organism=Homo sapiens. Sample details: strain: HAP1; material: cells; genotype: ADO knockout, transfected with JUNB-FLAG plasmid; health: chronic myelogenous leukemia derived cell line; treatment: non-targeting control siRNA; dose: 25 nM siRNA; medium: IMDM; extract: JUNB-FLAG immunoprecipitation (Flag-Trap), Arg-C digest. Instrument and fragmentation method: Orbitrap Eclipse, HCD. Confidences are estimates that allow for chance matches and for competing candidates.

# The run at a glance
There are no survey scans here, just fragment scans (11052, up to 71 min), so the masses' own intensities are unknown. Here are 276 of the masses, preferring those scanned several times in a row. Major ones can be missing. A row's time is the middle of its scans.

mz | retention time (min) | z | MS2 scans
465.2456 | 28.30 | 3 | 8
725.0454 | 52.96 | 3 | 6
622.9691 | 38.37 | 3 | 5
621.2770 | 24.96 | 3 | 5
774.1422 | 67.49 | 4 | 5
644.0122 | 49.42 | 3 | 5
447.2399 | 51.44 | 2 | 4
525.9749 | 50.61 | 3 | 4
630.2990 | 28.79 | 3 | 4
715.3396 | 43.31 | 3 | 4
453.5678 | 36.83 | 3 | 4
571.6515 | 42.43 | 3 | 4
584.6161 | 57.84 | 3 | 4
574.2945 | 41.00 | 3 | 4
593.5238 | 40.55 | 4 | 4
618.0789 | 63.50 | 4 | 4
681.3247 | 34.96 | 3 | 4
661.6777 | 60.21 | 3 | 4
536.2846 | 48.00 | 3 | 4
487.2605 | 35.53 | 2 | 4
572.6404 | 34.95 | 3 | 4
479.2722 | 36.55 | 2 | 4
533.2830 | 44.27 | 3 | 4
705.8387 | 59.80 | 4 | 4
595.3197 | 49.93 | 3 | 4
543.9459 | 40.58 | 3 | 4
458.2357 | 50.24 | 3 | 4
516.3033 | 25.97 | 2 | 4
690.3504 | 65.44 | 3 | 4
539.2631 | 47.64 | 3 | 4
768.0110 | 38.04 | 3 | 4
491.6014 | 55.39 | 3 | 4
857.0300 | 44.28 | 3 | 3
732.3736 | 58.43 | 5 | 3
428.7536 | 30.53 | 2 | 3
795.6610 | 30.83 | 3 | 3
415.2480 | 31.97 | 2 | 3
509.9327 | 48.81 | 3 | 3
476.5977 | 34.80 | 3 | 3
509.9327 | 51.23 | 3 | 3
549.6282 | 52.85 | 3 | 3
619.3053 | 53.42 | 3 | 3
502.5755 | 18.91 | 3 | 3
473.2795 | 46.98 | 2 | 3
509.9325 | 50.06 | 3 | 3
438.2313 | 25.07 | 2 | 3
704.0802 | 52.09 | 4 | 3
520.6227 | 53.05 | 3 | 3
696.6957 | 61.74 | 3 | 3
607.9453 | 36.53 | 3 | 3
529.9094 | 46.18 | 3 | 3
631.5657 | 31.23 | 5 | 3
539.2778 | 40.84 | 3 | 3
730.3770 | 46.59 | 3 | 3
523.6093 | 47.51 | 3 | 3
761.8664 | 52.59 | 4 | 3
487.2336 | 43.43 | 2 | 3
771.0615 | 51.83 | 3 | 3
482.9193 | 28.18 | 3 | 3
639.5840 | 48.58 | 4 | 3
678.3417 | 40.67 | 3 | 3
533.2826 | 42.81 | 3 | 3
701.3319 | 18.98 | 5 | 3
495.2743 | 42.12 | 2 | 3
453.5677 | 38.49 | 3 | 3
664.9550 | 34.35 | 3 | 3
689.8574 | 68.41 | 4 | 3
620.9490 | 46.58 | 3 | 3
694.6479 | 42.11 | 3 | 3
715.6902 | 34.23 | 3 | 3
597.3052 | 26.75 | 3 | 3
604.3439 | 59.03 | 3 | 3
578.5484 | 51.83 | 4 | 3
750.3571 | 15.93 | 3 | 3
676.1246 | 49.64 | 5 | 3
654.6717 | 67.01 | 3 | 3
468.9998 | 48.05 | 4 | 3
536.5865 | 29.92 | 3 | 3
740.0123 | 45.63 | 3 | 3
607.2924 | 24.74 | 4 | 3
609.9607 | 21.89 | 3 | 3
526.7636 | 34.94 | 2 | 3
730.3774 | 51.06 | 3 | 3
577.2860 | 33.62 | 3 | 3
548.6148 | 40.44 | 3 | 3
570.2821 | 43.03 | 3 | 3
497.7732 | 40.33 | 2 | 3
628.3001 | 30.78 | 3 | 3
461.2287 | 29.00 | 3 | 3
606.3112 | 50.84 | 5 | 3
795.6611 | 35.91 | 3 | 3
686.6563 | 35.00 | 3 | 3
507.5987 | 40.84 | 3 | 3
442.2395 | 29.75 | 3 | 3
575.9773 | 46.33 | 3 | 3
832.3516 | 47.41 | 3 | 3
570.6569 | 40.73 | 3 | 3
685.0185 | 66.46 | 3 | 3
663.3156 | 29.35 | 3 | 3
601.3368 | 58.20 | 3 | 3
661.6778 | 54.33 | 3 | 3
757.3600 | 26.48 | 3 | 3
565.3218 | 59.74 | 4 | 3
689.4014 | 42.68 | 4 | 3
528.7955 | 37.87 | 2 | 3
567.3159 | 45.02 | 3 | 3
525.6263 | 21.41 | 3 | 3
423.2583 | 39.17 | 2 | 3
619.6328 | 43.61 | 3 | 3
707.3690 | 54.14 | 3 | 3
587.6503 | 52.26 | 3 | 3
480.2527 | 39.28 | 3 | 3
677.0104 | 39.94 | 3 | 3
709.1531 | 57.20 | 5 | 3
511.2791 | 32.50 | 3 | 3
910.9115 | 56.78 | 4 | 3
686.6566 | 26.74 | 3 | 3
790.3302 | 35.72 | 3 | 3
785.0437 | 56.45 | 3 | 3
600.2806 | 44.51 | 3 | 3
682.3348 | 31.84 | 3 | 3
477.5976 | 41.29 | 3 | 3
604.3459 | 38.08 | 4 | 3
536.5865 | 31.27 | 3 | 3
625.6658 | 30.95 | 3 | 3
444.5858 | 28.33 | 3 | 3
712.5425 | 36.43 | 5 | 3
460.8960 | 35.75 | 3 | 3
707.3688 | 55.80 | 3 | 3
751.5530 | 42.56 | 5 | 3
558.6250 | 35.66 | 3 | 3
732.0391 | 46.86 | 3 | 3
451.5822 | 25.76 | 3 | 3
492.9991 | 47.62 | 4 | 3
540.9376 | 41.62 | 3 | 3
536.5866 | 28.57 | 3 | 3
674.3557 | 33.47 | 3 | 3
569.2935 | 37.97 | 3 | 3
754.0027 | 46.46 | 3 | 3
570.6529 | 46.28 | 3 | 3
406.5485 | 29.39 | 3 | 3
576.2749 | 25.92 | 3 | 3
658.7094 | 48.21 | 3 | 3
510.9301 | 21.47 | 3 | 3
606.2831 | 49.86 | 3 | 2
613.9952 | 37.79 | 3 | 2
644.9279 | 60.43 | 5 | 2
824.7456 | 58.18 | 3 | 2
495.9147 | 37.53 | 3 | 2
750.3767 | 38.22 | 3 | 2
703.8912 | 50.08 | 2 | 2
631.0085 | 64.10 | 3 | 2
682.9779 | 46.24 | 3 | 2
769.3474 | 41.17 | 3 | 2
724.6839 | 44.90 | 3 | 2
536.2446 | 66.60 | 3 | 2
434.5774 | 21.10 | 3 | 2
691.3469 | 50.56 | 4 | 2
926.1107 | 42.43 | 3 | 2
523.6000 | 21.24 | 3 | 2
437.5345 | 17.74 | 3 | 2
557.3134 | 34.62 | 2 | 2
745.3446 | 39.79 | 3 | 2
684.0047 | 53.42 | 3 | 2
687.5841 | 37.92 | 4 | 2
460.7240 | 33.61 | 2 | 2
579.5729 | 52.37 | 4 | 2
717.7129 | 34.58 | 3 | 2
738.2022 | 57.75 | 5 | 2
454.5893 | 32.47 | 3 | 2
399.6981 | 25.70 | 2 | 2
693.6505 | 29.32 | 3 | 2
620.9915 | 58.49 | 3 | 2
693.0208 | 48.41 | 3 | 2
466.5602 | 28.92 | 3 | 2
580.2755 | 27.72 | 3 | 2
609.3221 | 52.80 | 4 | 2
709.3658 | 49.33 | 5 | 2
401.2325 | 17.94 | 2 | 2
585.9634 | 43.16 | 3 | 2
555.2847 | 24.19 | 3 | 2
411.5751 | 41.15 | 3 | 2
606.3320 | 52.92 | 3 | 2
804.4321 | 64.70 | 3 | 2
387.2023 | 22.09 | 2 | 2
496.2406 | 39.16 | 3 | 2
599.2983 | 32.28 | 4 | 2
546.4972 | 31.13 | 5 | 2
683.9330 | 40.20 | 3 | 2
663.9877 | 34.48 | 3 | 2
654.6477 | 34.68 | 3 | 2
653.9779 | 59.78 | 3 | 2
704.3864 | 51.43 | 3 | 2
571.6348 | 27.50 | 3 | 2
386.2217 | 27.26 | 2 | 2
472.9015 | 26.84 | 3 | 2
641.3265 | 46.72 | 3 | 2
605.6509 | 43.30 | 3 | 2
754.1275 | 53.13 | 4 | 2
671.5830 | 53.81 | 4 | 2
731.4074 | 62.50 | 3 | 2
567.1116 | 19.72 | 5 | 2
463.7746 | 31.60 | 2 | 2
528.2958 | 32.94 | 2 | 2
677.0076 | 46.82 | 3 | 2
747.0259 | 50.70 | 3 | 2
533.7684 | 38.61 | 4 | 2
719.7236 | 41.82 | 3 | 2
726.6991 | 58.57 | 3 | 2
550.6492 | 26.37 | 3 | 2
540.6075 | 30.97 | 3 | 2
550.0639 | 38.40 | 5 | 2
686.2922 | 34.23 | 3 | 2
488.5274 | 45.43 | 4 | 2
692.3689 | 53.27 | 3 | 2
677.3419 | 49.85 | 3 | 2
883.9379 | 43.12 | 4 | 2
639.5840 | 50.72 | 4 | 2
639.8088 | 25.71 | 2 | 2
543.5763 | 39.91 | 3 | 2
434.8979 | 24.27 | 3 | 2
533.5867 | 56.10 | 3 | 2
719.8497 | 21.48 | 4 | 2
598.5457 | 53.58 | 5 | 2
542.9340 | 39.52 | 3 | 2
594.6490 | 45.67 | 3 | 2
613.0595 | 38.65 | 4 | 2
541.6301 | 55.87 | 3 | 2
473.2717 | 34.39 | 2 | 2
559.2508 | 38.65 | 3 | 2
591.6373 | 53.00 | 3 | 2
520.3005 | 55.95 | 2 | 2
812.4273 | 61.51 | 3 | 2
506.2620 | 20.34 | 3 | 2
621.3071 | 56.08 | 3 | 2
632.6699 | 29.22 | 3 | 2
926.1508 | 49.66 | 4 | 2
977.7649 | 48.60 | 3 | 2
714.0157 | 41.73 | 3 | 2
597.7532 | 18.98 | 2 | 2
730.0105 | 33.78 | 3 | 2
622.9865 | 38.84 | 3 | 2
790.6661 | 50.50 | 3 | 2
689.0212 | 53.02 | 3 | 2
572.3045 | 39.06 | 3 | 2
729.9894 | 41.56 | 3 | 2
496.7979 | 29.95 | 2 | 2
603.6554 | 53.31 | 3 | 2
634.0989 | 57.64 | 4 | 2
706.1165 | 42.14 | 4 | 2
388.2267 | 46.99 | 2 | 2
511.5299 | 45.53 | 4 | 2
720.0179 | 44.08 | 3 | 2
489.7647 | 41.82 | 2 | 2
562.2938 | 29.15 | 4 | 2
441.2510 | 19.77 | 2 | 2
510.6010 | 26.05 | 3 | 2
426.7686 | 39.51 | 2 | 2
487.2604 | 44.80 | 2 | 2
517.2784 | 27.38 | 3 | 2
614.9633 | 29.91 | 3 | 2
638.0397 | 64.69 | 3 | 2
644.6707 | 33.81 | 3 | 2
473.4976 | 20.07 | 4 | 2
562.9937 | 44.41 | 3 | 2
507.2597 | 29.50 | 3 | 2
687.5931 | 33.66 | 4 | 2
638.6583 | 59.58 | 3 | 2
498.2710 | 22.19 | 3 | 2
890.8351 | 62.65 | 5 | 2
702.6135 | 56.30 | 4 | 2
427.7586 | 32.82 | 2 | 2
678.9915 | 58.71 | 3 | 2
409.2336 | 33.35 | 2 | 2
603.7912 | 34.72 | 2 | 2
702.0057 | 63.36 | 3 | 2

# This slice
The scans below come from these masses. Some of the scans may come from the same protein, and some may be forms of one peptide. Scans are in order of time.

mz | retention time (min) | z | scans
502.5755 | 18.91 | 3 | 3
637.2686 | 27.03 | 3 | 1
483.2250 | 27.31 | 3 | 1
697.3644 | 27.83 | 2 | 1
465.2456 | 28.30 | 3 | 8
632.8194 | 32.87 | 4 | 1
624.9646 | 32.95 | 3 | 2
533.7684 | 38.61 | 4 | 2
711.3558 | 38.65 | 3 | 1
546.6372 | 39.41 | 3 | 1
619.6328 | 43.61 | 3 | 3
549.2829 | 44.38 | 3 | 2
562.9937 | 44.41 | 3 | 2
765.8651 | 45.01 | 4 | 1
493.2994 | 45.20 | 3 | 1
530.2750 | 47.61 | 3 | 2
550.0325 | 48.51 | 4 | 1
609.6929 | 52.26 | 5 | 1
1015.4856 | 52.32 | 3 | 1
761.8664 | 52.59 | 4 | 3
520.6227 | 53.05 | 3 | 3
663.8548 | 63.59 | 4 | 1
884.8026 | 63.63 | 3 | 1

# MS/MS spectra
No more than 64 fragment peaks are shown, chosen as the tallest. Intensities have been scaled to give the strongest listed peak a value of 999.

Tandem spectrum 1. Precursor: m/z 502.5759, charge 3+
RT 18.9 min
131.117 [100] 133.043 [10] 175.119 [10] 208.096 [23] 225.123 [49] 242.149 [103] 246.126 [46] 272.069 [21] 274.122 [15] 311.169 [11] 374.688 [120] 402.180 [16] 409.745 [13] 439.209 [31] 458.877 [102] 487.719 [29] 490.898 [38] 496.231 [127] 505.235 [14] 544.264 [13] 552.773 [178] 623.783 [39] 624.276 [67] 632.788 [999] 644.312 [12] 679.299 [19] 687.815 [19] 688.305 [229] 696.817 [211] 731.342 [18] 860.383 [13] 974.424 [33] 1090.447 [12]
Fragment ions: 632.788: y(11)^2; 688.305: y(12)-17^2; 696.817: y(12)^2; 552.773: y(10)^2; 496.231: y(9)^2; 374.688: y(7)^2; 242.149: b(2); 624.276: y(11)-17^2; 225.123: b(2)-17; 246.126: C(cam)L-28 internal; 623.783: y(11)-18^2; 974.424: y(9)-17; 439.209: y(8)^2; 487.719: y(9)-17^2; 687.815: y(12)-18^2; 731.342: y(7)-17; 402.180: b(3); 274.122: C(cam)L internal; 505.235: y(5); 544.264: y(10)-17^2; 860.383: y(8)-17; 644.312: y(6)-17; 133.043: imm. C(cam); 175.119: y(1)
Proposed peptides:
  LQC(cam)LNESREGSGR (almost certain, 99%)
Source protein: PITH domain-containing protein 1 (PITHD1, Q9GZP4)

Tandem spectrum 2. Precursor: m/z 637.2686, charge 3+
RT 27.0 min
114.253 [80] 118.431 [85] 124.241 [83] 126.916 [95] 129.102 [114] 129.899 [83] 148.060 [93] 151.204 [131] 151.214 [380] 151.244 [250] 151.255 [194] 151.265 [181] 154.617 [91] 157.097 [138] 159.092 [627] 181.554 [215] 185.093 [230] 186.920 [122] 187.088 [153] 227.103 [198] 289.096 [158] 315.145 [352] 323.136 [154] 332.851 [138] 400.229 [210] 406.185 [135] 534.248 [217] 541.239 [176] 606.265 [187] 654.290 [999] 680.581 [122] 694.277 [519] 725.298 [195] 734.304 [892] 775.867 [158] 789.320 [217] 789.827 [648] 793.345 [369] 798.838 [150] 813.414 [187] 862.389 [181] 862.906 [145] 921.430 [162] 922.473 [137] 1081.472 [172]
Fragment ions: 654.290: y(10)^2; 734.304: y(11)^2; 789.827: y(12)-17^2; 159.092: imm. W; 694.277: y(5); 793.345: y(6); 315.145: b(3); 789.320: y(12)-18^2; 534.248: y(4); 227.103: PE internal; 725.298: y(11)-18^2; 541.239: y(8)^2; 1081.472: y(8); 921.430: y(7); 289.096: QC(cam) internal; 406.185: y(3)
Proposed peptides:
  AGWQC(cam)PEC(cam)KVC(cam)QAC(cam)R (almost certain, 99%)
Source protein: Histone-lysine N-methyltransferase 2D (KMT2D, O14686)

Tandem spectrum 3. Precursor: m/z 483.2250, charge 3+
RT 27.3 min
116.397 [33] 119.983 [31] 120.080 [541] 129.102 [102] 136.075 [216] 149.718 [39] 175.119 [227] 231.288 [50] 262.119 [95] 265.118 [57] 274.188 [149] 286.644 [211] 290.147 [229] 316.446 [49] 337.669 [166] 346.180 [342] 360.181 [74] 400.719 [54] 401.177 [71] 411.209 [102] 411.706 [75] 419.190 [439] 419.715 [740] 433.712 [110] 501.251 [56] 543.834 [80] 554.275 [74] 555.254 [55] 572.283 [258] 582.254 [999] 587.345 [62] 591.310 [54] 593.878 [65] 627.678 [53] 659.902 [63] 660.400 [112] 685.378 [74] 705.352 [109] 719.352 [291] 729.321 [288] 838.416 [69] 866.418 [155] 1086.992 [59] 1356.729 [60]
Fragment ions: 582.254: y(4); 120.080: imm. F; 419.190: y(3); 719.352: b(6); 729.321: y(5); 572.283: b(5); 290.147: y(2); 175.119: y(1); 136.075: imm. Y; 286.644: b(5)^2; 866.418: b(7); 433.712: b(7)^2; 360.181: b(6)^2; 554.275: b(5)-18; 401.177: y(3)-18; 555.254: b(5)-17
Proposed peptides:
  GKRDDFFYEDR (almost certain, 99%)
Source protein: RNA-binding protein 7 (RBM7, Q9Y580)

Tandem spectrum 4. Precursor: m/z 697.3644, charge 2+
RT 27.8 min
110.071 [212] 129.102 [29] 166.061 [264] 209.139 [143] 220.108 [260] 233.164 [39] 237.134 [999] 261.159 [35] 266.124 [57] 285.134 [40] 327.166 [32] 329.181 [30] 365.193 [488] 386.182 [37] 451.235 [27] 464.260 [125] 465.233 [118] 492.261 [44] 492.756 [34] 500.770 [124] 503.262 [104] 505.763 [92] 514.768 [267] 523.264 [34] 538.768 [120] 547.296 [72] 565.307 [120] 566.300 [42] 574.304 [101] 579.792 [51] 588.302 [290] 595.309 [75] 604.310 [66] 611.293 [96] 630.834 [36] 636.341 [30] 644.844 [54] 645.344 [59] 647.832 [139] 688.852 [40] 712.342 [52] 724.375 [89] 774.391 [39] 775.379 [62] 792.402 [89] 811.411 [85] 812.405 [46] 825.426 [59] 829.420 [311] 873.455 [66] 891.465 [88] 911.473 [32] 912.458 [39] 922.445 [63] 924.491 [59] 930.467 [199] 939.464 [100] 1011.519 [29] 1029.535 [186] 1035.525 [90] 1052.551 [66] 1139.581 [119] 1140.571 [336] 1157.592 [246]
Fragment ions: 237.134: b(2); 365.193: b(3); 1140.571: y(10)-17; 829.420: y(7); 588.302: b(10)^2; 514.768: b(9)^2; 1157.592: y(10); 110.071: imm. H; 930.467: y(8); 1029.535: y(9); 209.139: a(2); 647.832: y(11)^2; 464.260: b(4); 565.307: b(5); 1139.581: y(10)-18; 503.262: y(4); 611.293: PQTHF internal; 505.763: b(9)-18^2; 724.375: PQTHFI internal; 891.465: b(8); 811.411: y(7)-18; 547.296: b(5)-18; 873.455: b(8)-18; 604.310: y(5); 645.344: b(6)-17; 266.124: HQ internal; 644.844: b(11)^2; 579.792: b(10)-17^2; 812.405: y(7)-17; 688.852: precursor-17^2; 285.134: HF internal; 912.458: y(8)-18; 233.164: FI-28 internal; 386.182: THF internal; 261.159: FI internal; 327.166: TPQ internal; 329.181: QVT internal
Proposed peptides:
  VHQVTPQTHFIS (almost certain, 99%)
Source protein: PITH domain-containing protein 1 (PITHD1, Q9GZP4)

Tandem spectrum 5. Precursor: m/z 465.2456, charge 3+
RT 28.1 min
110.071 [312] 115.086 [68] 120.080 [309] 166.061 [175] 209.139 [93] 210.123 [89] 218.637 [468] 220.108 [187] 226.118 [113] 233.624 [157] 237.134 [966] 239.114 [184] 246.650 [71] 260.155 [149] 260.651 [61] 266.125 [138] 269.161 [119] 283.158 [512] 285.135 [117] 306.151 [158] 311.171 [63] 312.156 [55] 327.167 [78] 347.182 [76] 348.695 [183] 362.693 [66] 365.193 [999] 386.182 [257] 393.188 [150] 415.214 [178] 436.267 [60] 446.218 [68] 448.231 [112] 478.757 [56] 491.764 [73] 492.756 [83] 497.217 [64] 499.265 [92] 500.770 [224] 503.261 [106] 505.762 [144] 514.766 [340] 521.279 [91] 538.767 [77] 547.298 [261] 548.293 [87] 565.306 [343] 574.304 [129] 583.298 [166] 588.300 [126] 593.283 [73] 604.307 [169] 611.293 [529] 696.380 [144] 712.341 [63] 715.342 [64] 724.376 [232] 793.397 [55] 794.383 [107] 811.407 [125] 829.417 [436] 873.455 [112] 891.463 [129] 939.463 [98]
The same neutral mass as scan 4, at another charge and at about the same time. Recurring here: scan 4's b(3), b(5), b(8), b(9)^2, b(10)^2, y(4), y(5) and y(7).
Fragment ions: 365.193: b(3); 237.134: b(2); 611.293: PQTHF internal; 283.158: b(5)^2; 829.417: y(7); 565.306: b(5); 514.766: b(9)^2; 110.071: imm. H; 120.080: imm. F; 547.298: b(5)-18; 386.182: THF internal; 724.376: PQTHFI internal; 239.114: TH internal; 415.214: y(7)^2; 604.307: y(5); 505.762: b(9)-18^2; 266.125: HQ internal; 891.463: b(8); 588.300: b(10)^2; 811.407: y(7)-18; 285.135: HF internal; 226.118: PQ internal; 873.455: b(8)-18; 503.261: y(4); 209.139: a(2); 499.265: THFI internal; 327.167: TPQ internal; 347.182: b(3)-18; 715.342: y(6)-17
Proposed peptides:
  VHQVTPQTHFIS (almost certain, 98%)
Source protein: PITH domain-containing protein 1 (PITHD1, Q9GZP4)

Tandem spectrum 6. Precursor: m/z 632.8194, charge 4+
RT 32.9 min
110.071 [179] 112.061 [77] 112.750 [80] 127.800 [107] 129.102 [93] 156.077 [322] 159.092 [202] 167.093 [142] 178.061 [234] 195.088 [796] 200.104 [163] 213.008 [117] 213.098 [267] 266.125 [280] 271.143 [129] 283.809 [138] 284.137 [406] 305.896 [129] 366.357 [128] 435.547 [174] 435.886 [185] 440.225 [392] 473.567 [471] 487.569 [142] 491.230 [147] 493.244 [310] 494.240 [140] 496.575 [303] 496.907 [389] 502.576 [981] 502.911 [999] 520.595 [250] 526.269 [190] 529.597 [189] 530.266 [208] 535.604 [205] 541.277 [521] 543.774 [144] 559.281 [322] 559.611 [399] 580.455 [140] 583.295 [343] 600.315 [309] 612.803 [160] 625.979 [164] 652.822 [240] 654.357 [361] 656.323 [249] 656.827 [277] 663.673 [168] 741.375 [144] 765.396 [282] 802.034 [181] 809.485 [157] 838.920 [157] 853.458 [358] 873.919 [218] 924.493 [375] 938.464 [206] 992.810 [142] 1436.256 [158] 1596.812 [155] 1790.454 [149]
Fragment ions: 502.911: b(14)^3 isotope; 502.576: b(14)^3; 195.088: b(2); 541.277: y(6); 473.567: b(13)^3; 284.137: y(3); 559.611: b(16)^3 isotope; 440.225: y(5); 924.493: y(10); 654.357: y(7); 853.458: y(9); 156.077: y(1); 559.281: b(16)^3; 765.396: y(8)-17; 266.125: b(3); 213.098: y(2); 652.822: b(12)^2; 873.919: b(17)^2; 535.604: b(15)^3; 435.886: b(12)^3 isotope; 110.071: imm. H; 435.547: b(12)^3; 200.104: AQ internal; 167.093: a(2); 271.143: y(6)^2
Proposed peptides:
  GHAFAQC(cam)PKAVHNSVAAQLTGVAGH (almost certain, 99%)
Source protein: Zinc finger CCHC domain-containing protein 3 (ZCCHC3, Q9NUD5)

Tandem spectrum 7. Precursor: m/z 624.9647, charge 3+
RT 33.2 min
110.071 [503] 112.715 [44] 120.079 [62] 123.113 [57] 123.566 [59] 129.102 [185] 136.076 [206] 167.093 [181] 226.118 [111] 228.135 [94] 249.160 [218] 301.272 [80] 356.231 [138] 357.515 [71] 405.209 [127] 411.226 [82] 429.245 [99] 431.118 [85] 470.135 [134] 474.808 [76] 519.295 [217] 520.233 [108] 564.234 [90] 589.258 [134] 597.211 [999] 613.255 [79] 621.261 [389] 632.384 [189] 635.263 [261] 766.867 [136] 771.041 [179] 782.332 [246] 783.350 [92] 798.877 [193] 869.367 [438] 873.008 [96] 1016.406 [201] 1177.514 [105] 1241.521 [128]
Fragment ions: 869.367: y(7); 621.261: y(10)^2; 635.263: y(5); 782.332: y(6); 249.160: a(2); 519.295: b(4); 136.076: imm. Y; 1016.406: y(8); 798.877: y(13)^2; 632.384: b(5); 356.231: KNI internal; 589.258: y(10)-64^2; 1241.521: y(10); 405.209: y(3); 226.118: PQ internal; 520.233: y(4); 1177.514: y(10)-64; 429.245: b(7)^2; 228.135: NI internal; 120.079: imm. F
Proposed peptides:
  LYKNIPQM(ox)SFDDTER (almost certain, 99%)
Source protein: PITH domain-containing protein 1 (PITHD1, Q9GZP4)

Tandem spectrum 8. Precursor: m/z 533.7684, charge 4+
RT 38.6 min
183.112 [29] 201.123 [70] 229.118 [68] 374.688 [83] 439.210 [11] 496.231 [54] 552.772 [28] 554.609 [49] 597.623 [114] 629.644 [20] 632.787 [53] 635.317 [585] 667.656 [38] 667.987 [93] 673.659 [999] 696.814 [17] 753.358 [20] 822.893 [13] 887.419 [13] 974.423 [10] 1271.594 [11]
Relative to scan 1, the neutral mass is about 626.34 Da heavier. Recurring here: that scan's y(7)^2, y(8)^2, y(9)^2, y(10)^2, y(11)^2 and y(12)^2.
Fragment ions: 673.659: y(17)^3; 635.317: y(16)^3; 597.623: y(15)^3; 374.688: y(7)^2; 201.123: a(2); 229.118: b(2); 496.231: y(9)^2; 632.787: y(11)^2; 554.609: y(14)^3; 552.772: y(10)^2; 753.358: y(13)^2; 696.814: y(12)^2; 887.419: y(15)-17^2; 822.893: y(14)-17^2; 439.210: y(8)^2; 974.423: y(9)-17
Proposed peptides:
  IDLERLQC(cam)LNESREGSGR (almost certain, 99%)
Source protein: PITH domain-containing protein 1 (PITHD1, Q9GZP4)

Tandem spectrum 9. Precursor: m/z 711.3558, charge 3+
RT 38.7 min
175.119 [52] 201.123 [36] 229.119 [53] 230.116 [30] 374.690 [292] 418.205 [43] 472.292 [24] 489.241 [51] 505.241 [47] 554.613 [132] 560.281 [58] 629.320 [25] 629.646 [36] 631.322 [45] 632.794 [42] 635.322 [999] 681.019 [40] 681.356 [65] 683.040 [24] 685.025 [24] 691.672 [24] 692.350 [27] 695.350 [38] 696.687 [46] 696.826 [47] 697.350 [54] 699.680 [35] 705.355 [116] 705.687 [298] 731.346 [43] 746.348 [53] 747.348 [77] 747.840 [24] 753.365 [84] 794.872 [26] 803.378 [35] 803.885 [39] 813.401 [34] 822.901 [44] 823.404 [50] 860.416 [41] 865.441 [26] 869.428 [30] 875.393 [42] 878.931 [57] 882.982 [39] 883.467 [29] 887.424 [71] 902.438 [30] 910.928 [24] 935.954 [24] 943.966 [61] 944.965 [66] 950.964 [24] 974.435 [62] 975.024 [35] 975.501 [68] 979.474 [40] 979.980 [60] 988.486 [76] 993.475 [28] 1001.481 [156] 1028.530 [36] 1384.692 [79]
The same neutral mass as scan 8, in a different charge state and at about the same time. Recurring here: that scan's b(2), y(7)^2, y(11)^2, y(12)^2, y(13)^2 and y(16)^3.
Fragment ions: 635.322: y(16)^3; 705.687: precursor-17^3; 374.690: y(7)^2; 1001.481: y(17)-17^2; 705.355: precursor-18^3; 753.365: y(13)^2; 1384.692: b(11); 887.424: y(15)-17^2; 974.435: y(9)-17; 943.966: y(16)-17^2; 979.980: b(17)^2 isotope; 878.931: b(14)^2; 229.119: b(2); 175.119: y(1); 823.404: y(14)-17^2 isotope; 505.241: y(5); 696.826: y(12)^2; 822.901: y(14)-17^2; 731.346: y(7)-17; 632.794: y(11)^2; 979.474: b(17)^2; 1028.530: b(8); 201.123: a(2); 950.964: b(16)^2
Proposed peptides:
  IDLERLQC(cam)LNESREGSGR (almost certain, 99%)
Source protein: PITH domain-containing protein 1 (PITHD1, Q9GZP4)

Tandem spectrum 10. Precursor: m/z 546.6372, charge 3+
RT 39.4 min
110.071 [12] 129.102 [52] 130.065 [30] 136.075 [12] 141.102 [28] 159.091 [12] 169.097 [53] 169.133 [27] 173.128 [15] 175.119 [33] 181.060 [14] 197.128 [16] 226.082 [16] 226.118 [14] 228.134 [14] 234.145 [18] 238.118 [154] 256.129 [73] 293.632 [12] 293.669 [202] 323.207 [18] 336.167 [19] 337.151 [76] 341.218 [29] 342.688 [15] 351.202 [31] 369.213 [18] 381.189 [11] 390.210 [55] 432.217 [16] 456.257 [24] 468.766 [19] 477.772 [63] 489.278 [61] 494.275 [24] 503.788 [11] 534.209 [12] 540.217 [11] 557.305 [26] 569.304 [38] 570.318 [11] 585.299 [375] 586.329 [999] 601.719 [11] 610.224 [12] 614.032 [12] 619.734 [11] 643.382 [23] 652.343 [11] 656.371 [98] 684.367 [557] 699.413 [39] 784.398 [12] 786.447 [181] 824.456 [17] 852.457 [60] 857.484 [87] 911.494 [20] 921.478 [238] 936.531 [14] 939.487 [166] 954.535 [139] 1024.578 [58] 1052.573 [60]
Fragment ions: 586.329: y(5); 684.367: b(6); 585.299: b(5); 921.478: b(9)-18; 293.669: y(5)^2; 786.447: y(7); 939.487: b(9); 238.118: PAS-18 internal; 954.535: y(9); 656.371: a(6); 857.484: y(8); 256.129: PAS internal; 477.772: y(9)^2; 489.278: y(4); 852.457: b(8); 1052.573: b(10); 1024.578: a(10); 390.210: y(3); 169.097: PA internal; 699.413: y(6); 569.304: y(5)-17; 175.119: y(1); 141.102: PA-28 internal; 169.133: VP-28 internal; 557.305: a(5); 456.257: b(4); 911.494: a(9); 468.766: y(9)-18^2; 369.213: PASI internal; 197.128: VP internal; 342.688: b(6)^2; 936.531: y(9)-18
Proposed peptides:
  RDLAEVPASIPVNTR (almost certain, 99%)
Source protein: Leucine-rich repeat-containing protein 4B (LRRC4B, Q9NT99)

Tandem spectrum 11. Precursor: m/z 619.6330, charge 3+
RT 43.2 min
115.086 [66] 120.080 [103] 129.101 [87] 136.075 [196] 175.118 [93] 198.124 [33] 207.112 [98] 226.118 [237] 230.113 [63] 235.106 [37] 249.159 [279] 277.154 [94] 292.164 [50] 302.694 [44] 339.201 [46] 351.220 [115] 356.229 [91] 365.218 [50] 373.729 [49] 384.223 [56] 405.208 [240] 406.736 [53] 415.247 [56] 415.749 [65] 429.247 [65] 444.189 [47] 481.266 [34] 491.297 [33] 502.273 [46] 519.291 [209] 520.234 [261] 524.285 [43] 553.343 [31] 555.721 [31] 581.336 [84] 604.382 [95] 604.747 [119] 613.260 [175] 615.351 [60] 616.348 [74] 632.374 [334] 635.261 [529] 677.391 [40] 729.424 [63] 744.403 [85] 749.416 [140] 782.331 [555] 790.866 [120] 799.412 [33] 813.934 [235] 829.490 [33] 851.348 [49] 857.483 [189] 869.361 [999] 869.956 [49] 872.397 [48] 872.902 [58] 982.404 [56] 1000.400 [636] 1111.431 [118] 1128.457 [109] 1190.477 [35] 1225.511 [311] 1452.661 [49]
Relative to scan 7, this peptide measures about 16.00 Da lighter. The peaks in common include scan 7's b(4), b(5), b(7)^2, y(3), y(4), y(5), y(6) and y(7). Shifted by that mass, divided by the ion's charge: scan 7's y(8) to 1000.400, y(10) to 1225.511, y(10)^2 to 613.260, y(13)^2 to 790.866.
Fragment ions: 869.361: y(7); 1000.400: y(8); 782.331: y(6); 635.261: y(5); 632.374: b(5); 1225.511: y(10); 249.159: a(2); 520.234: y(4); 405.208: y(3); 226.118: PQ internal; 519.291: b(4); 136.075: imm. Y; 857.483: b(7); 613.260: y(10)^2; 790.866: y(13)^2; 604.747: y(10)-17^2; 1111.431: y(9)-17; 1128.457: y(9); 120.080: imm. F; 207.112: SF-28 internal; 604.382: a(5); 277.154: b(2); 175.118: y(1); 356.229: KNI internal; 429.247: b(7)^2; 729.424: b(6); 615.351: b(5)-17; 872.902: y(14)^2 isotope; 292.164: YK internal; 365.218: b(6)^2; 1452.661: b(12); 851.348: y(7)-18; 872.397: y(14)^2; 444.189: PQMS internal; 339.201: IPQ internal; 235.106: SF internal; 491.297: a(4); 829.490: a(7); 198.124: PQ-28 internal; 555.721: y(9)-18^2
Proposed peptides:
  LYKNIPQMSFDDTER (almost certain, 99%)
Source protein: PITH domain-containing protein 1 (PITHD1, Q9GZP4)

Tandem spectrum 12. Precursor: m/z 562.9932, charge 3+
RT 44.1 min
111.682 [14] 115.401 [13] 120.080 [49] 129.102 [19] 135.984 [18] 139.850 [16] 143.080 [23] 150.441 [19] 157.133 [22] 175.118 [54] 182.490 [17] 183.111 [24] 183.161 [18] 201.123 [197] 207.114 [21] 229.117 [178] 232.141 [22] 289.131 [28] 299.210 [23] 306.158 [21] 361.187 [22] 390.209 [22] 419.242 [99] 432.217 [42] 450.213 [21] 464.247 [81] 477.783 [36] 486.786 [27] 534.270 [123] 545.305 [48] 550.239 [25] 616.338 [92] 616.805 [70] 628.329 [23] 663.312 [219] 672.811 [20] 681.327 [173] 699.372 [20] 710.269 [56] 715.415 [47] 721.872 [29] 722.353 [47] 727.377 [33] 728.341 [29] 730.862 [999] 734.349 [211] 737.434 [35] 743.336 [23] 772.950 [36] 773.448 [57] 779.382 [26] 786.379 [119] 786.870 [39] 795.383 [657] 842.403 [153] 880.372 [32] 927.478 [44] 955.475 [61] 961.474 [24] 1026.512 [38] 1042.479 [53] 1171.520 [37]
Fragment ions: 616.338: y(6); 773.448: y(14)^2 isotope; 175.118: y(1); 120.080: imm. F; 545.305: y(5); 715.415: y(7); 432.217: y(4); 772.950: y(14)^2; 477.783: b(9)-18^2; 737.434: y(13)^2; 727.377: b(7)-18; 486.786: b(9)^2; 143.080: b(2); 361.187: y(3); 232.141: y(2)
Proposed peptides:
  AAALFRDKVVALAEGR (highly likely, 90%)
Source protein: ADP-ribosylation factor GTPase-activating protein 1 (ARFGAP1, Q8N6T3)

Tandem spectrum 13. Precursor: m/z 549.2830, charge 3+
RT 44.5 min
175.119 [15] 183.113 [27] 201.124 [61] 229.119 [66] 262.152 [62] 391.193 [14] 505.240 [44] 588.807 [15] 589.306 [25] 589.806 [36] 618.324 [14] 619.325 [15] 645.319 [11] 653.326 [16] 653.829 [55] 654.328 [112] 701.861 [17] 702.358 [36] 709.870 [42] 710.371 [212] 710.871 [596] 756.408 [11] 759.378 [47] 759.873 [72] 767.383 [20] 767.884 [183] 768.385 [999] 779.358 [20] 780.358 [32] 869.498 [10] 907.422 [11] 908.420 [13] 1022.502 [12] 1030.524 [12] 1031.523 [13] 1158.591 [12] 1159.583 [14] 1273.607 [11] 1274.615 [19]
Fragment ions: 229.119: b(2); 262.152: y(2); 201.124: a(2); 505.240: y(4); 619.325: b(10)-18^2; 175.119: y(1); 618.324: y(5); 391.193: y(3)
Proposed peptides:
  IDLERLQC(cam)LNESR (highly likely, 90%)
Source protein: PITH domain-containing protein 1 (PITHD1, Q9GZP4)

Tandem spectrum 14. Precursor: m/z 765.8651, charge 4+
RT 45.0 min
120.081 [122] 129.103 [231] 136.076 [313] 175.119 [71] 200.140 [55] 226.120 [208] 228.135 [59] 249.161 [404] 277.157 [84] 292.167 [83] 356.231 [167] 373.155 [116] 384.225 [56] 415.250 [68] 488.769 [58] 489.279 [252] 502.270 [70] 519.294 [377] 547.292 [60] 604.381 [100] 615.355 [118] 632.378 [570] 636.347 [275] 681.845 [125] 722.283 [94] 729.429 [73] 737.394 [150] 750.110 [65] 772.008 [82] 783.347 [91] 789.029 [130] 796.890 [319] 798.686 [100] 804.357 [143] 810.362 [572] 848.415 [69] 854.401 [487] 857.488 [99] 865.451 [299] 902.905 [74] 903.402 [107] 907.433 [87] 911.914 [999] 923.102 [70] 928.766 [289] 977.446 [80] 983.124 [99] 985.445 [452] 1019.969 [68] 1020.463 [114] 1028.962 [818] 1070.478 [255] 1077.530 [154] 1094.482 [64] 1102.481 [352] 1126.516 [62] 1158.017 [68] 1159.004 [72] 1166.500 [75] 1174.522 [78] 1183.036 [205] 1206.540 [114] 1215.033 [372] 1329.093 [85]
Relative to scan 7, the neutral mass is about 1187.56 Da heavier. Recurring here: scan 7's b(4) and b(5). Shifted by that mass, divided by the ion's charge: that scan's y(10)^2 to 1215.033 (y(20)^2 here).
Fragment ions: 911.914: y(15)^2; 1028.962: y(17)^2; 810.362: y(20)^3; 632.378: b(5); 854.401: y(14)^2; 985.445: y(16)^2; 249.161: a(2); 519.294: b(4); 1215.033: y(20)^2; 1102.481: y(18)^2; 796.890: y(13)^2; 136.076: imm. Y; 865.451: y(7); 928.766: y(23)^3; 636.347: y(5); 1070.478: y(18)-64^2; 489.279: y(4); 226.120: PQ internal; 1183.036: y(20)-64^2; 356.231: KNI internal; 1077.530: y(9); 737.394: y(6); 681.845: y(11)^2; 120.081: imm. F; 615.355: b(5)-17; 373.155: PQM(ox) internal; 1020.463: y(17)-17^2; 1206.540: y(20)-17^2; 903.402: y(15)-17^2; 604.381: a(5); 983.124: y(24)^3; 857.488: b(7); 722.283: PQM(ox)SFD internal; 277.157: b(2); 292.167: YK internal; 1166.500: y(19)^2; 902.905: y(15)-18^2; 729.429: b(6); 175.119: y(1); 502.270: b(4)-17; 848.415: y(7)-17; 1019.969: y(17)-18^2; 228.135: NI internal; 200.140: NI-28 internal
Proposed peptides:
  LYKNIPQM(ox)SFDDTEREPDQTFSLNR (almost certain, 99%)
Source protein: PITH domain-containing protein 1 (PITHD1, Q9GZP4)

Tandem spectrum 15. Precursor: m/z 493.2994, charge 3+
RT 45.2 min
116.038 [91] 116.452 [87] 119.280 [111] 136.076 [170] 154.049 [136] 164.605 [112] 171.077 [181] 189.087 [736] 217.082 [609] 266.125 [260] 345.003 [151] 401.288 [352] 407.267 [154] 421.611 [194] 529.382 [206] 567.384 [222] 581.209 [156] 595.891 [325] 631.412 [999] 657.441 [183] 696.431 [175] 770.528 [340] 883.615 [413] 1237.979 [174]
Fragment ions: 631.412: y(11)^2; 189.087: a(2); 217.082: b(2); 883.615: y(7); 401.288: y(3); 770.528: y(6); 595.891: y(10)^2; 266.125: AGH internal; 567.384: y(9)^2; 529.382: y(4); 657.441: y(5)
Proposed peptides:
  SEAGHLLLQKLLR (almost certain, 99%)
Source protein: Histone-lysine N-methyltransferase 2D (KMT2D, O14686)

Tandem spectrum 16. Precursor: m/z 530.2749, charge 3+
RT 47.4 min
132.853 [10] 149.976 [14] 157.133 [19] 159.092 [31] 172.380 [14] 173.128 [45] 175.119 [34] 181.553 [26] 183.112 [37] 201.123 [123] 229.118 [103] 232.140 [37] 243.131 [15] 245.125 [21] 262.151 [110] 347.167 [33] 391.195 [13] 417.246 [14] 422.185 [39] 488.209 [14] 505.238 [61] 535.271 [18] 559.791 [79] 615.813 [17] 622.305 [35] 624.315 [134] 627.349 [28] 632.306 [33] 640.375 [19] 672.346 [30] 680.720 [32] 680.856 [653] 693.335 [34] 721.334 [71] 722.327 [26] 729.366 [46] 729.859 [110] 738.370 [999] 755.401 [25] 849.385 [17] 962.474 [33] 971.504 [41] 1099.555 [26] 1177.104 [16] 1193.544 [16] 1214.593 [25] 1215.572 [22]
Relative to scan 13, the neutral mass is about 57.02 Da lighter. Shared peaks include that scan's b(2), y(1), y(2), y(3) and y(4).
Fragment ions: 738.370: y(12)^2; 680.856: y(11)^2; 624.315: y(10)^2; 201.123: a(2); 262.151: y(2); 729.859: y(12)-17^2; 229.118: b(2); 559.791: y(9)^2; 721.334: y(6); 505.238: y(4); 729.366: y(12)-18^2; 971.504: b(8); 175.119: y(1); 962.474: y(8); 672.346: y(11)-17^2; 627.349: b(5); 245.125: y(2)-17; 849.385: y(7); 488.209: y(4)-17; 391.195: y(3)
Proposed peptides:
  IDLERLQCLNESR (almost certain, 99%)
Source protein: PITH domain-containing protein 1 (PITHD1, Q9GZP4)

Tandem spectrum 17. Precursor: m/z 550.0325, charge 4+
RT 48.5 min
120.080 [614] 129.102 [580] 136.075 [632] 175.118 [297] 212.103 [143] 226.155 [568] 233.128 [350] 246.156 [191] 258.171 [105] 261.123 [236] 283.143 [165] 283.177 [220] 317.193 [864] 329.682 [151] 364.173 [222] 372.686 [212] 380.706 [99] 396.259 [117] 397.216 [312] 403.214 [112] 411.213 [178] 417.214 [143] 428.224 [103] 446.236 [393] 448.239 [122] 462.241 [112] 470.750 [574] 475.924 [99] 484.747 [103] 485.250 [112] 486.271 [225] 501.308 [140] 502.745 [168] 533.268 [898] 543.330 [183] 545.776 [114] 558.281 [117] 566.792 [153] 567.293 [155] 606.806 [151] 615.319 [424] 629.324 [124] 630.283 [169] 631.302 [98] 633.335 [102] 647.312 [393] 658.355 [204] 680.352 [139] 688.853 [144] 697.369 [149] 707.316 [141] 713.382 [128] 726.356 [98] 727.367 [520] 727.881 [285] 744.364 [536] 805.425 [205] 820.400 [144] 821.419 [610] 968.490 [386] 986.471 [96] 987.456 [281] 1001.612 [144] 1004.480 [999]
Fragment ions: 1004.480: y(9); 533.268: y(5); 317.193: y(3); 136.075: imm. Y; 120.080: imm. F; 821.419: b(7); 226.155: PK internal; 744.364: y(7); 615.319: y(11)^2; 446.236: y(4); 647.312: y(6); 968.490: b(8); 233.128: PY-28 internal; 175.118: y(1); 987.456: y(9)-17; 261.123: PY internal; 486.271: PKPY internal; 364.173: y(7)-17^2; 283.177: b(3); 372.686: y(7)^2; 658.355: b(6); 246.156: y(2); 543.330: b(5); 411.213: b(7)^2; 630.283: y(6)-17; 502.745: y(9)^2; 567.293: y(10)^2 isotope; 566.792: y(10)^2; 329.682: b(6)^2; 606.806: y(11)-17^2; 697.369: PKPYPN internal; 688.853: y(12)^2; 212.103: PN internal; 396.259: b(4); 558.281: y(10)-17^2; 545.776: precursor-17^4; 485.250: b(12)^3; 484.747: b(8)^2; 428.224: y(4)-18; 726.356: y(7)-18; 986.471: y(9)-18
Proposed peptides:
  PGKLFDYFPKPYPNSEAAR (highly likely, 90%)
Source protein: Cytochrome c1, heme protein, mitochondrial (CYC1, P08574)

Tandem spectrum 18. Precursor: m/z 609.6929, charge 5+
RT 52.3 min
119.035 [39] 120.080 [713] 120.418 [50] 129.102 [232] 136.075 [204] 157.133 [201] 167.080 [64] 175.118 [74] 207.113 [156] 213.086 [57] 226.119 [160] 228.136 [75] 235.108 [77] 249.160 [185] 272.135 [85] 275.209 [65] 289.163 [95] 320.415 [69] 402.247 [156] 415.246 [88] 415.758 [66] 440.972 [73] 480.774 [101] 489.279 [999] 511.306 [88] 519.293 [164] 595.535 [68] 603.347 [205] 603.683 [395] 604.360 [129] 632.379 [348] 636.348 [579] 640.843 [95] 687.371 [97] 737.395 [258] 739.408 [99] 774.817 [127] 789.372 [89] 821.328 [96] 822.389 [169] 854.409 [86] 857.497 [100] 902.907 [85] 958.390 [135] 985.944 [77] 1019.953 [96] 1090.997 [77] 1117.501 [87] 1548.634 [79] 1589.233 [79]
Against scan 14, the neutral mass is about 16.00 Da lighter. Shared peaks include scan 14's b(4), b(5), b(7), y(1), y(4), y(5), y(6) and y(14)^2.
Fragment ions: 489.279: y(4); 120.080: imm. F; 636.348: y(5); 632.379: b(5); 737.395: y(6); 136.075: imm. Y; 249.160: a(2); 519.293: b(4); 226.119: PQ internal; 207.113: SF-28 internal; 402.247: y(3); 857.497: b(7); 1019.953: y(17)-18^2; 289.163: y(2); 854.409: y(14)^2; 272.135: y(2)-17; 902.907: y(15)-18^2; 235.108: SF internal; 228.136: NI internal; 175.118: y(1); 213.086: PD internal
Proposed peptides:
  LYKNIPQMSFDDTEREPDQTFSLNR (highly likely, 90%)
Source protein: PITH domain-containing protein 1 (PITHD1, Q9GZP4)

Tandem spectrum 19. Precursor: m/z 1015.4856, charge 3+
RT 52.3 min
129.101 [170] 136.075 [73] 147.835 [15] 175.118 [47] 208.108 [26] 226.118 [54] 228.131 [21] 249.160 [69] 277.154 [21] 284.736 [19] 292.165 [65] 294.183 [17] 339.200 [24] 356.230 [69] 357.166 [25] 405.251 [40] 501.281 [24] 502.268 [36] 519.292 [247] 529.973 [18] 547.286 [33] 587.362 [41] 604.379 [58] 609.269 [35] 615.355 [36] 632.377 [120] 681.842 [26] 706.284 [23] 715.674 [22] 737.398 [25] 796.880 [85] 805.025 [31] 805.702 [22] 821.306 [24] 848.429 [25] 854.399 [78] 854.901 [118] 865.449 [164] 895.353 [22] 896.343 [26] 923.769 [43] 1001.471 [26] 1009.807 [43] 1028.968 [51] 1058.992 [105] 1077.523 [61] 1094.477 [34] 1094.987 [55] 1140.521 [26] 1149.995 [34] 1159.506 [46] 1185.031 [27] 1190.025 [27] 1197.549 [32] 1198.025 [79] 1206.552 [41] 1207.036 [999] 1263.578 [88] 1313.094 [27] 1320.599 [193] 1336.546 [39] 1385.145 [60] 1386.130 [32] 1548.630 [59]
Same neutral mass as scan 18, at another charge and at about the same time. Recurring here: that scan's b(4), b(5), y(1), y(6) and y(14)^2.
Fragment ions: 1207.036: y(20)^2; 519.292: b(4); 1320.599: y(22)^2; 865.449: y(7); 632.377: b(5); 854.901: y(14)^2 isotope; 1263.578: y(21)^2; 796.880: y(13)^2; 1198.025: y(20)-18^2; 854.399: y(14)^2; 136.075: imm. Y; 356.230: KNI internal; 249.160: a(2); 292.165: YK internal; 1077.523: y(9); 604.379: a(5); 1094.987: y(18)^2 isotope; 226.118: PQ internal; 1028.968: y(17)^2; 175.118: y(1); 1009.807: precursor-17^3; 1206.552: y(10); 405.251: b(3); 502.268: b(4)-17; 615.355: b(5)-17; 1094.477: y(18)^2; 1149.995: y(19)-17^2; 1313.094: b(22)-18^2; 681.842: y(11)^2; 737.398: y(6); 848.429: y(7)-17; 501.281: b(4)-18; 339.200: IPQ internal; 706.284: PQMSFD internal; 228.131: NI internal; 277.154: b(2)
Proposed peptides:
  LYKNIPQMSFDDTEREPDQTFSLNR (almost certain, 99%)
Source protein: PITH domain-containing protein 1 (PITHD1, Q9GZP4)

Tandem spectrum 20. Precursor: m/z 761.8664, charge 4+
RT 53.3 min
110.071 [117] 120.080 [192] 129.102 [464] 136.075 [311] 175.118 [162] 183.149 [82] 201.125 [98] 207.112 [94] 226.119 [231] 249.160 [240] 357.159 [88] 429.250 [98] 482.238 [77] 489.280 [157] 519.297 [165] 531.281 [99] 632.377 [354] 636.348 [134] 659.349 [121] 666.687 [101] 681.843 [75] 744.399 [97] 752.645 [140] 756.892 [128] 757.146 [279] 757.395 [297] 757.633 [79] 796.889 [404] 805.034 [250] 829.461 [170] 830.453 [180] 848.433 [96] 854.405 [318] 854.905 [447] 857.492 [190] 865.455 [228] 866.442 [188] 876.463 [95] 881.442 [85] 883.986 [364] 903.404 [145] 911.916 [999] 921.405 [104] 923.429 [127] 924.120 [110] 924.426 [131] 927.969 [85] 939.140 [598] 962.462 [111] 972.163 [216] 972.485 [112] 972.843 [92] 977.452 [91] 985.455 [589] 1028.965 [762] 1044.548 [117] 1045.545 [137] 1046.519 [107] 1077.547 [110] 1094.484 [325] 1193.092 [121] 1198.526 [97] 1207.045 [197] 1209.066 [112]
Same neutral mass as scan 19, in a different charge state. Recurring here: scan 19's y(7), y(9), y(11)^2, y(13)^2, y(14)^2, y(17)^2, y(18)^2 and y(20)^2.
Fragment ions: 911.916: y(15)^2; 1028.965: y(17)^2; 985.455: y(16)^2; 854.905: y(14)^2 isotope; 796.889: y(13)^2; 632.377: b(5); 1094.484: y(18)^2; 854.405: y(14)^2; 136.075: imm. Y; 805.034: y(20)^3; 249.160: a(2); 226.119: PQ internal; 865.455: y(7); 1207.045: y(20)^2; 120.080: imm. F; 857.492: b(7); 519.297: b(4); 175.118: y(1); 489.280: y(4); 903.404: y(15)-17^2; 636.348: y(5); 923.429: y(23)^3; 962.462: y(8)-18; 1077.547: y(9); 201.125: SL internal; 429.250: b(7)^2; 1198.526: y(20)-17^2; 848.433: y(7)-17; 357.159: PQM internal; 482.238: y(8)-17^2; 681.843: y(11)^2
Proposed peptides:
  LYKNIPQMSFDDTEREPDQTFSLNR (almost certain, 99%)
Source protein: PITH domain-containing protein 1 (PITHD1, Q9GZP4)

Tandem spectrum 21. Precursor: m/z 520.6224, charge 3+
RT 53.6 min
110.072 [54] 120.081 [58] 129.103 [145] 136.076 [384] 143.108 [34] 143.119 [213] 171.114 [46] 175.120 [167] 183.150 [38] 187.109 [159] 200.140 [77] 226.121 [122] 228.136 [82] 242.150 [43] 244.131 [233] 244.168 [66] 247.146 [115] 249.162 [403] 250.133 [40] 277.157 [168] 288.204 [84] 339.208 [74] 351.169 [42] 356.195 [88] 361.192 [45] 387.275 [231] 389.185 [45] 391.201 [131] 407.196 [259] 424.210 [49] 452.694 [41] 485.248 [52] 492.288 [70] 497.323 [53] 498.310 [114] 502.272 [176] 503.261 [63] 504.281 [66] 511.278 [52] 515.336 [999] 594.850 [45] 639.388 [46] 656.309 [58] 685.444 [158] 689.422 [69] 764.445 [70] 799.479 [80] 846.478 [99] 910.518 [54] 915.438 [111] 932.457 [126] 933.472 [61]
Fragment ions: 515.336: y(4); 249.162: a(2); 136.076: imm. Y; 387.275: y(3); 143.119: GI-28 internal; 277.157: b(2); 175.120: y(1); 685.444: y(6); 391.201: b(3); 932.457: b(8); 498.310: y(4)-17; 915.438: b(8)-17; 356.195: NLQ internal; 288.204: y(2); 228.136: LN internal; 799.479: y(7); 200.140: LN-28 internal; 504.281: b(4); 910.518: y(8)-18; 497.323: y(4)-18; 171.114: GI internal; 242.150: LQ internal
Proposed peptides:
  YLNLQENGIQVIR (almost certain, 99%)
Source protein: Leucine-rich repeat-containing protein 4B (LRRC4B, Q9NT99)

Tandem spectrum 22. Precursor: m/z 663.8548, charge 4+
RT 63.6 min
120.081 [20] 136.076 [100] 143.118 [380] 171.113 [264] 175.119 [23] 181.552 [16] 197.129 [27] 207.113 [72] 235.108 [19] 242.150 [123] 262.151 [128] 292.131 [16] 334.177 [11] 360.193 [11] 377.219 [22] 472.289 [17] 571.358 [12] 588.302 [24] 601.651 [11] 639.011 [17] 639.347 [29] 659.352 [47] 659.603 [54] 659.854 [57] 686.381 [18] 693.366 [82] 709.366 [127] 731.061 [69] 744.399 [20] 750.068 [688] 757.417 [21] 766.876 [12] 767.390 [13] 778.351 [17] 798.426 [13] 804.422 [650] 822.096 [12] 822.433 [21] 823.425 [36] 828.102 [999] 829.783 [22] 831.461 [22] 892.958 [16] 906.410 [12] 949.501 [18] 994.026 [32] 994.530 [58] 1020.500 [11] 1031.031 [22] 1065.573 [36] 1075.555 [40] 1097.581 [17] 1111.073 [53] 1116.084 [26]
Fragment ions: 828.102: y(20)^3; 750.068: y(18)^3; 804.422: y(19)^3; 143.118: a(2); 171.113: b(2); 262.151: y(2); 709.366: y(11)^2; 242.150: b(3); 136.076: imm. Y; 693.366: y(16)^3; 207.113: AY-28 internal; 731.061: y(17)^3; 659.854: precursor-17^4 isotope; 659.603: precursor-17^4; 659.352: precursor-18^4; 823.425: y(13)^2; 1065.573: b(18)-18^2; 639.347: y(15)^3 isotope; 1116.084: y(18)-17^2; 588.302: y(9)^2; 175.119: y(1); 1031.031: y(16)-17^2; 235.108: AY internal; 949.501: y(15)-17^2; 639.011: y(15)^3; 778.351: y(6); 292.131: AYG internal; 892.958: y(14)-17^2; 766.876: y(12)^2; 906.410: y(7); 334.177: YGL internal
Proposed peptides:
  GLAYGLYLRIDLERLQC(cam)LNESR (almost certain, 99%)
Source protein: PITH domain-containing protein 1 (PITHD1, Q9GZP4)

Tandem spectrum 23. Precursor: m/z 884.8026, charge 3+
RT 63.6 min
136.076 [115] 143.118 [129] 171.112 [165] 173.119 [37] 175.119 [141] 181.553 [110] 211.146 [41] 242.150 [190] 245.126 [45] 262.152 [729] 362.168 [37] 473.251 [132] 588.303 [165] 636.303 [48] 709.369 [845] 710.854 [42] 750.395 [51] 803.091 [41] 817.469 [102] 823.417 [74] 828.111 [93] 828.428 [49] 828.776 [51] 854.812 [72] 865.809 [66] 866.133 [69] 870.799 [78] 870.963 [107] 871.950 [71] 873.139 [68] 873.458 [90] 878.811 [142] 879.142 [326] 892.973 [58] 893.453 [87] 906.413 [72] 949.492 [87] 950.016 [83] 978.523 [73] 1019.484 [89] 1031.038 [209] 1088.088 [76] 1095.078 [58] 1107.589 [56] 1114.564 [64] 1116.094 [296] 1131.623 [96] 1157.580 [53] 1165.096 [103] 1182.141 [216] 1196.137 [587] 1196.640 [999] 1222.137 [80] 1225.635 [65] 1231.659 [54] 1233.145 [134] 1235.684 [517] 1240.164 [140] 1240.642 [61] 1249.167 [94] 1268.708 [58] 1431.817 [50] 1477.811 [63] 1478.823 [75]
The same neutral mass as scan 22, at another charge and at about the same time. The peaks in common include that scan's b(2), b(3), y(1), y(2), y(7), y(9)^2, y(11)^2 and y(13)^2.
Fragment ions: 1196.640: b(20)^2 isotope; 709.369: y(11)^2; 262.152: y(2); 1196.137: b(20)^2; 1235.684: b(11); 879.142: precursor-17^3; 1116.094: y(18)-17^2; 1031.038: y(16)-17^2; 242.150: b(3); 588.303: y(9)^2; 171.112: b(2); 878.811: precursor-18^3; 175.119: y(1); 1233.145: y(20)-17^2; 143.118: a(2); 136.076: imm. Y; 817.469: b(14)^2; 1131.623: b(19)^2; 1019.484: y(8); 949.492: y(15)-17^2; 1478.823: b(13) isotope; 823.417: y(13)^2; 906.413: y(7); 1477.811: b(13); 892.973: y(14)-17^2; 1157.580: y(9)-18; 245.126: y(2)-17
Proposed peptides:
  GLAYGLYLRIDLERLQC(cam)LNESR (highly likely, 90%)
Source protein: PITH domain-containing protein 1 (PITHD1, Q9GZP4)

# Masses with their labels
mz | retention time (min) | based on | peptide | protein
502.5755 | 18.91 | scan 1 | LQC(cam)LNESREGSGR | PITHD1
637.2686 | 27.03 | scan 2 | AGWQC(cam)PEC(cam)KVC(cam)QAC(cam)R | KMT2D
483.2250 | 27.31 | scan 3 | GKRDDFFYEDR | RBM7
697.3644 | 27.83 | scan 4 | VHQVTPQTHFIS | PITHD1
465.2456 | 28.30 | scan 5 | VHQVTPQTHFIS | PITHD1
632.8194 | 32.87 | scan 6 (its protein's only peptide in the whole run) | GHAFAQC(cam)PKAVHNSVAAQLTGVAGH | ZCCHC3 (rests on one peptide)
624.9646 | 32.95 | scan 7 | LYKNIPQM(ox)SFDDTER | PITHD1
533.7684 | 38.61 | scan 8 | IDLERLQC(cam)LNESREGSGR | PITHD1
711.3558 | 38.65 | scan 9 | IDLERLQC(cam)LNESREGSGR | PITHD1
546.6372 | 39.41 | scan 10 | RDLAEVPASIPVNTR | LRRC4B
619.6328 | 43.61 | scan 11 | LYKNIPQMSFDDTER | PITHD1
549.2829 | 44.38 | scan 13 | IDLERLQC(cam)LNESR | PITHD1
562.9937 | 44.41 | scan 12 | AAALFRDKVVALAEGR | ARFGAP1
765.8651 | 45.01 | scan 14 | LYKNIPQM(ox)SFDDTEREPDQTFSLNR | PITHD1
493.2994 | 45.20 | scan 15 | SEAGHLLLQKLLR | KMT2D
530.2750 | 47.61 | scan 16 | IDLERLQCLNESR | PITHD1
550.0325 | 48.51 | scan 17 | PGKLFDYFPKPYPNSEAAR | CYC1
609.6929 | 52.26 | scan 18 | LYKNIPQMSFDDTEREPDQTFSLNR | PITHD1
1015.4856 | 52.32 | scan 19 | LYKNIPQMSFDDTEREPDQTFSLNR | PITHD1
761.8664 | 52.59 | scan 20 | LYKNIPQMSFDDTEREPDQTFSLNR | PITHD1
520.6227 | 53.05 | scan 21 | YLNLQENGIQVIR | LRRC4B
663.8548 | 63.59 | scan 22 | GLAYGLYLRIDLERLQC(cam)LNESR | PITHD1
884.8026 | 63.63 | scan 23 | GLAYGLYLRIDLERLQC(cam)LNESR | PITHD1

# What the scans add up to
- Scans 1, 4, 5, 7, 8, 9, 11, 13, 14, 16, 18, 19, 20, 22 and 23: 7 peptides of PITH domain-containing protein 1 (PITHD1, Q9GZP4). These scans cover residues 26-52, 107-131 and 200-211 of its 211 residues.
- Scans 2 and 15: 2 peptides of Histone-lysine N-methyltransferase 2D (KMT2D, O14686). These scans cover residues 266-280 and 4456-4468 of its 5537 residues.
- Scans 10 and 21: 2 peptides of Leucine-rich repeat-containing protein 4B (LRRC4B, Q9NT99). These scans cover residues 75-102 of its 713 residues.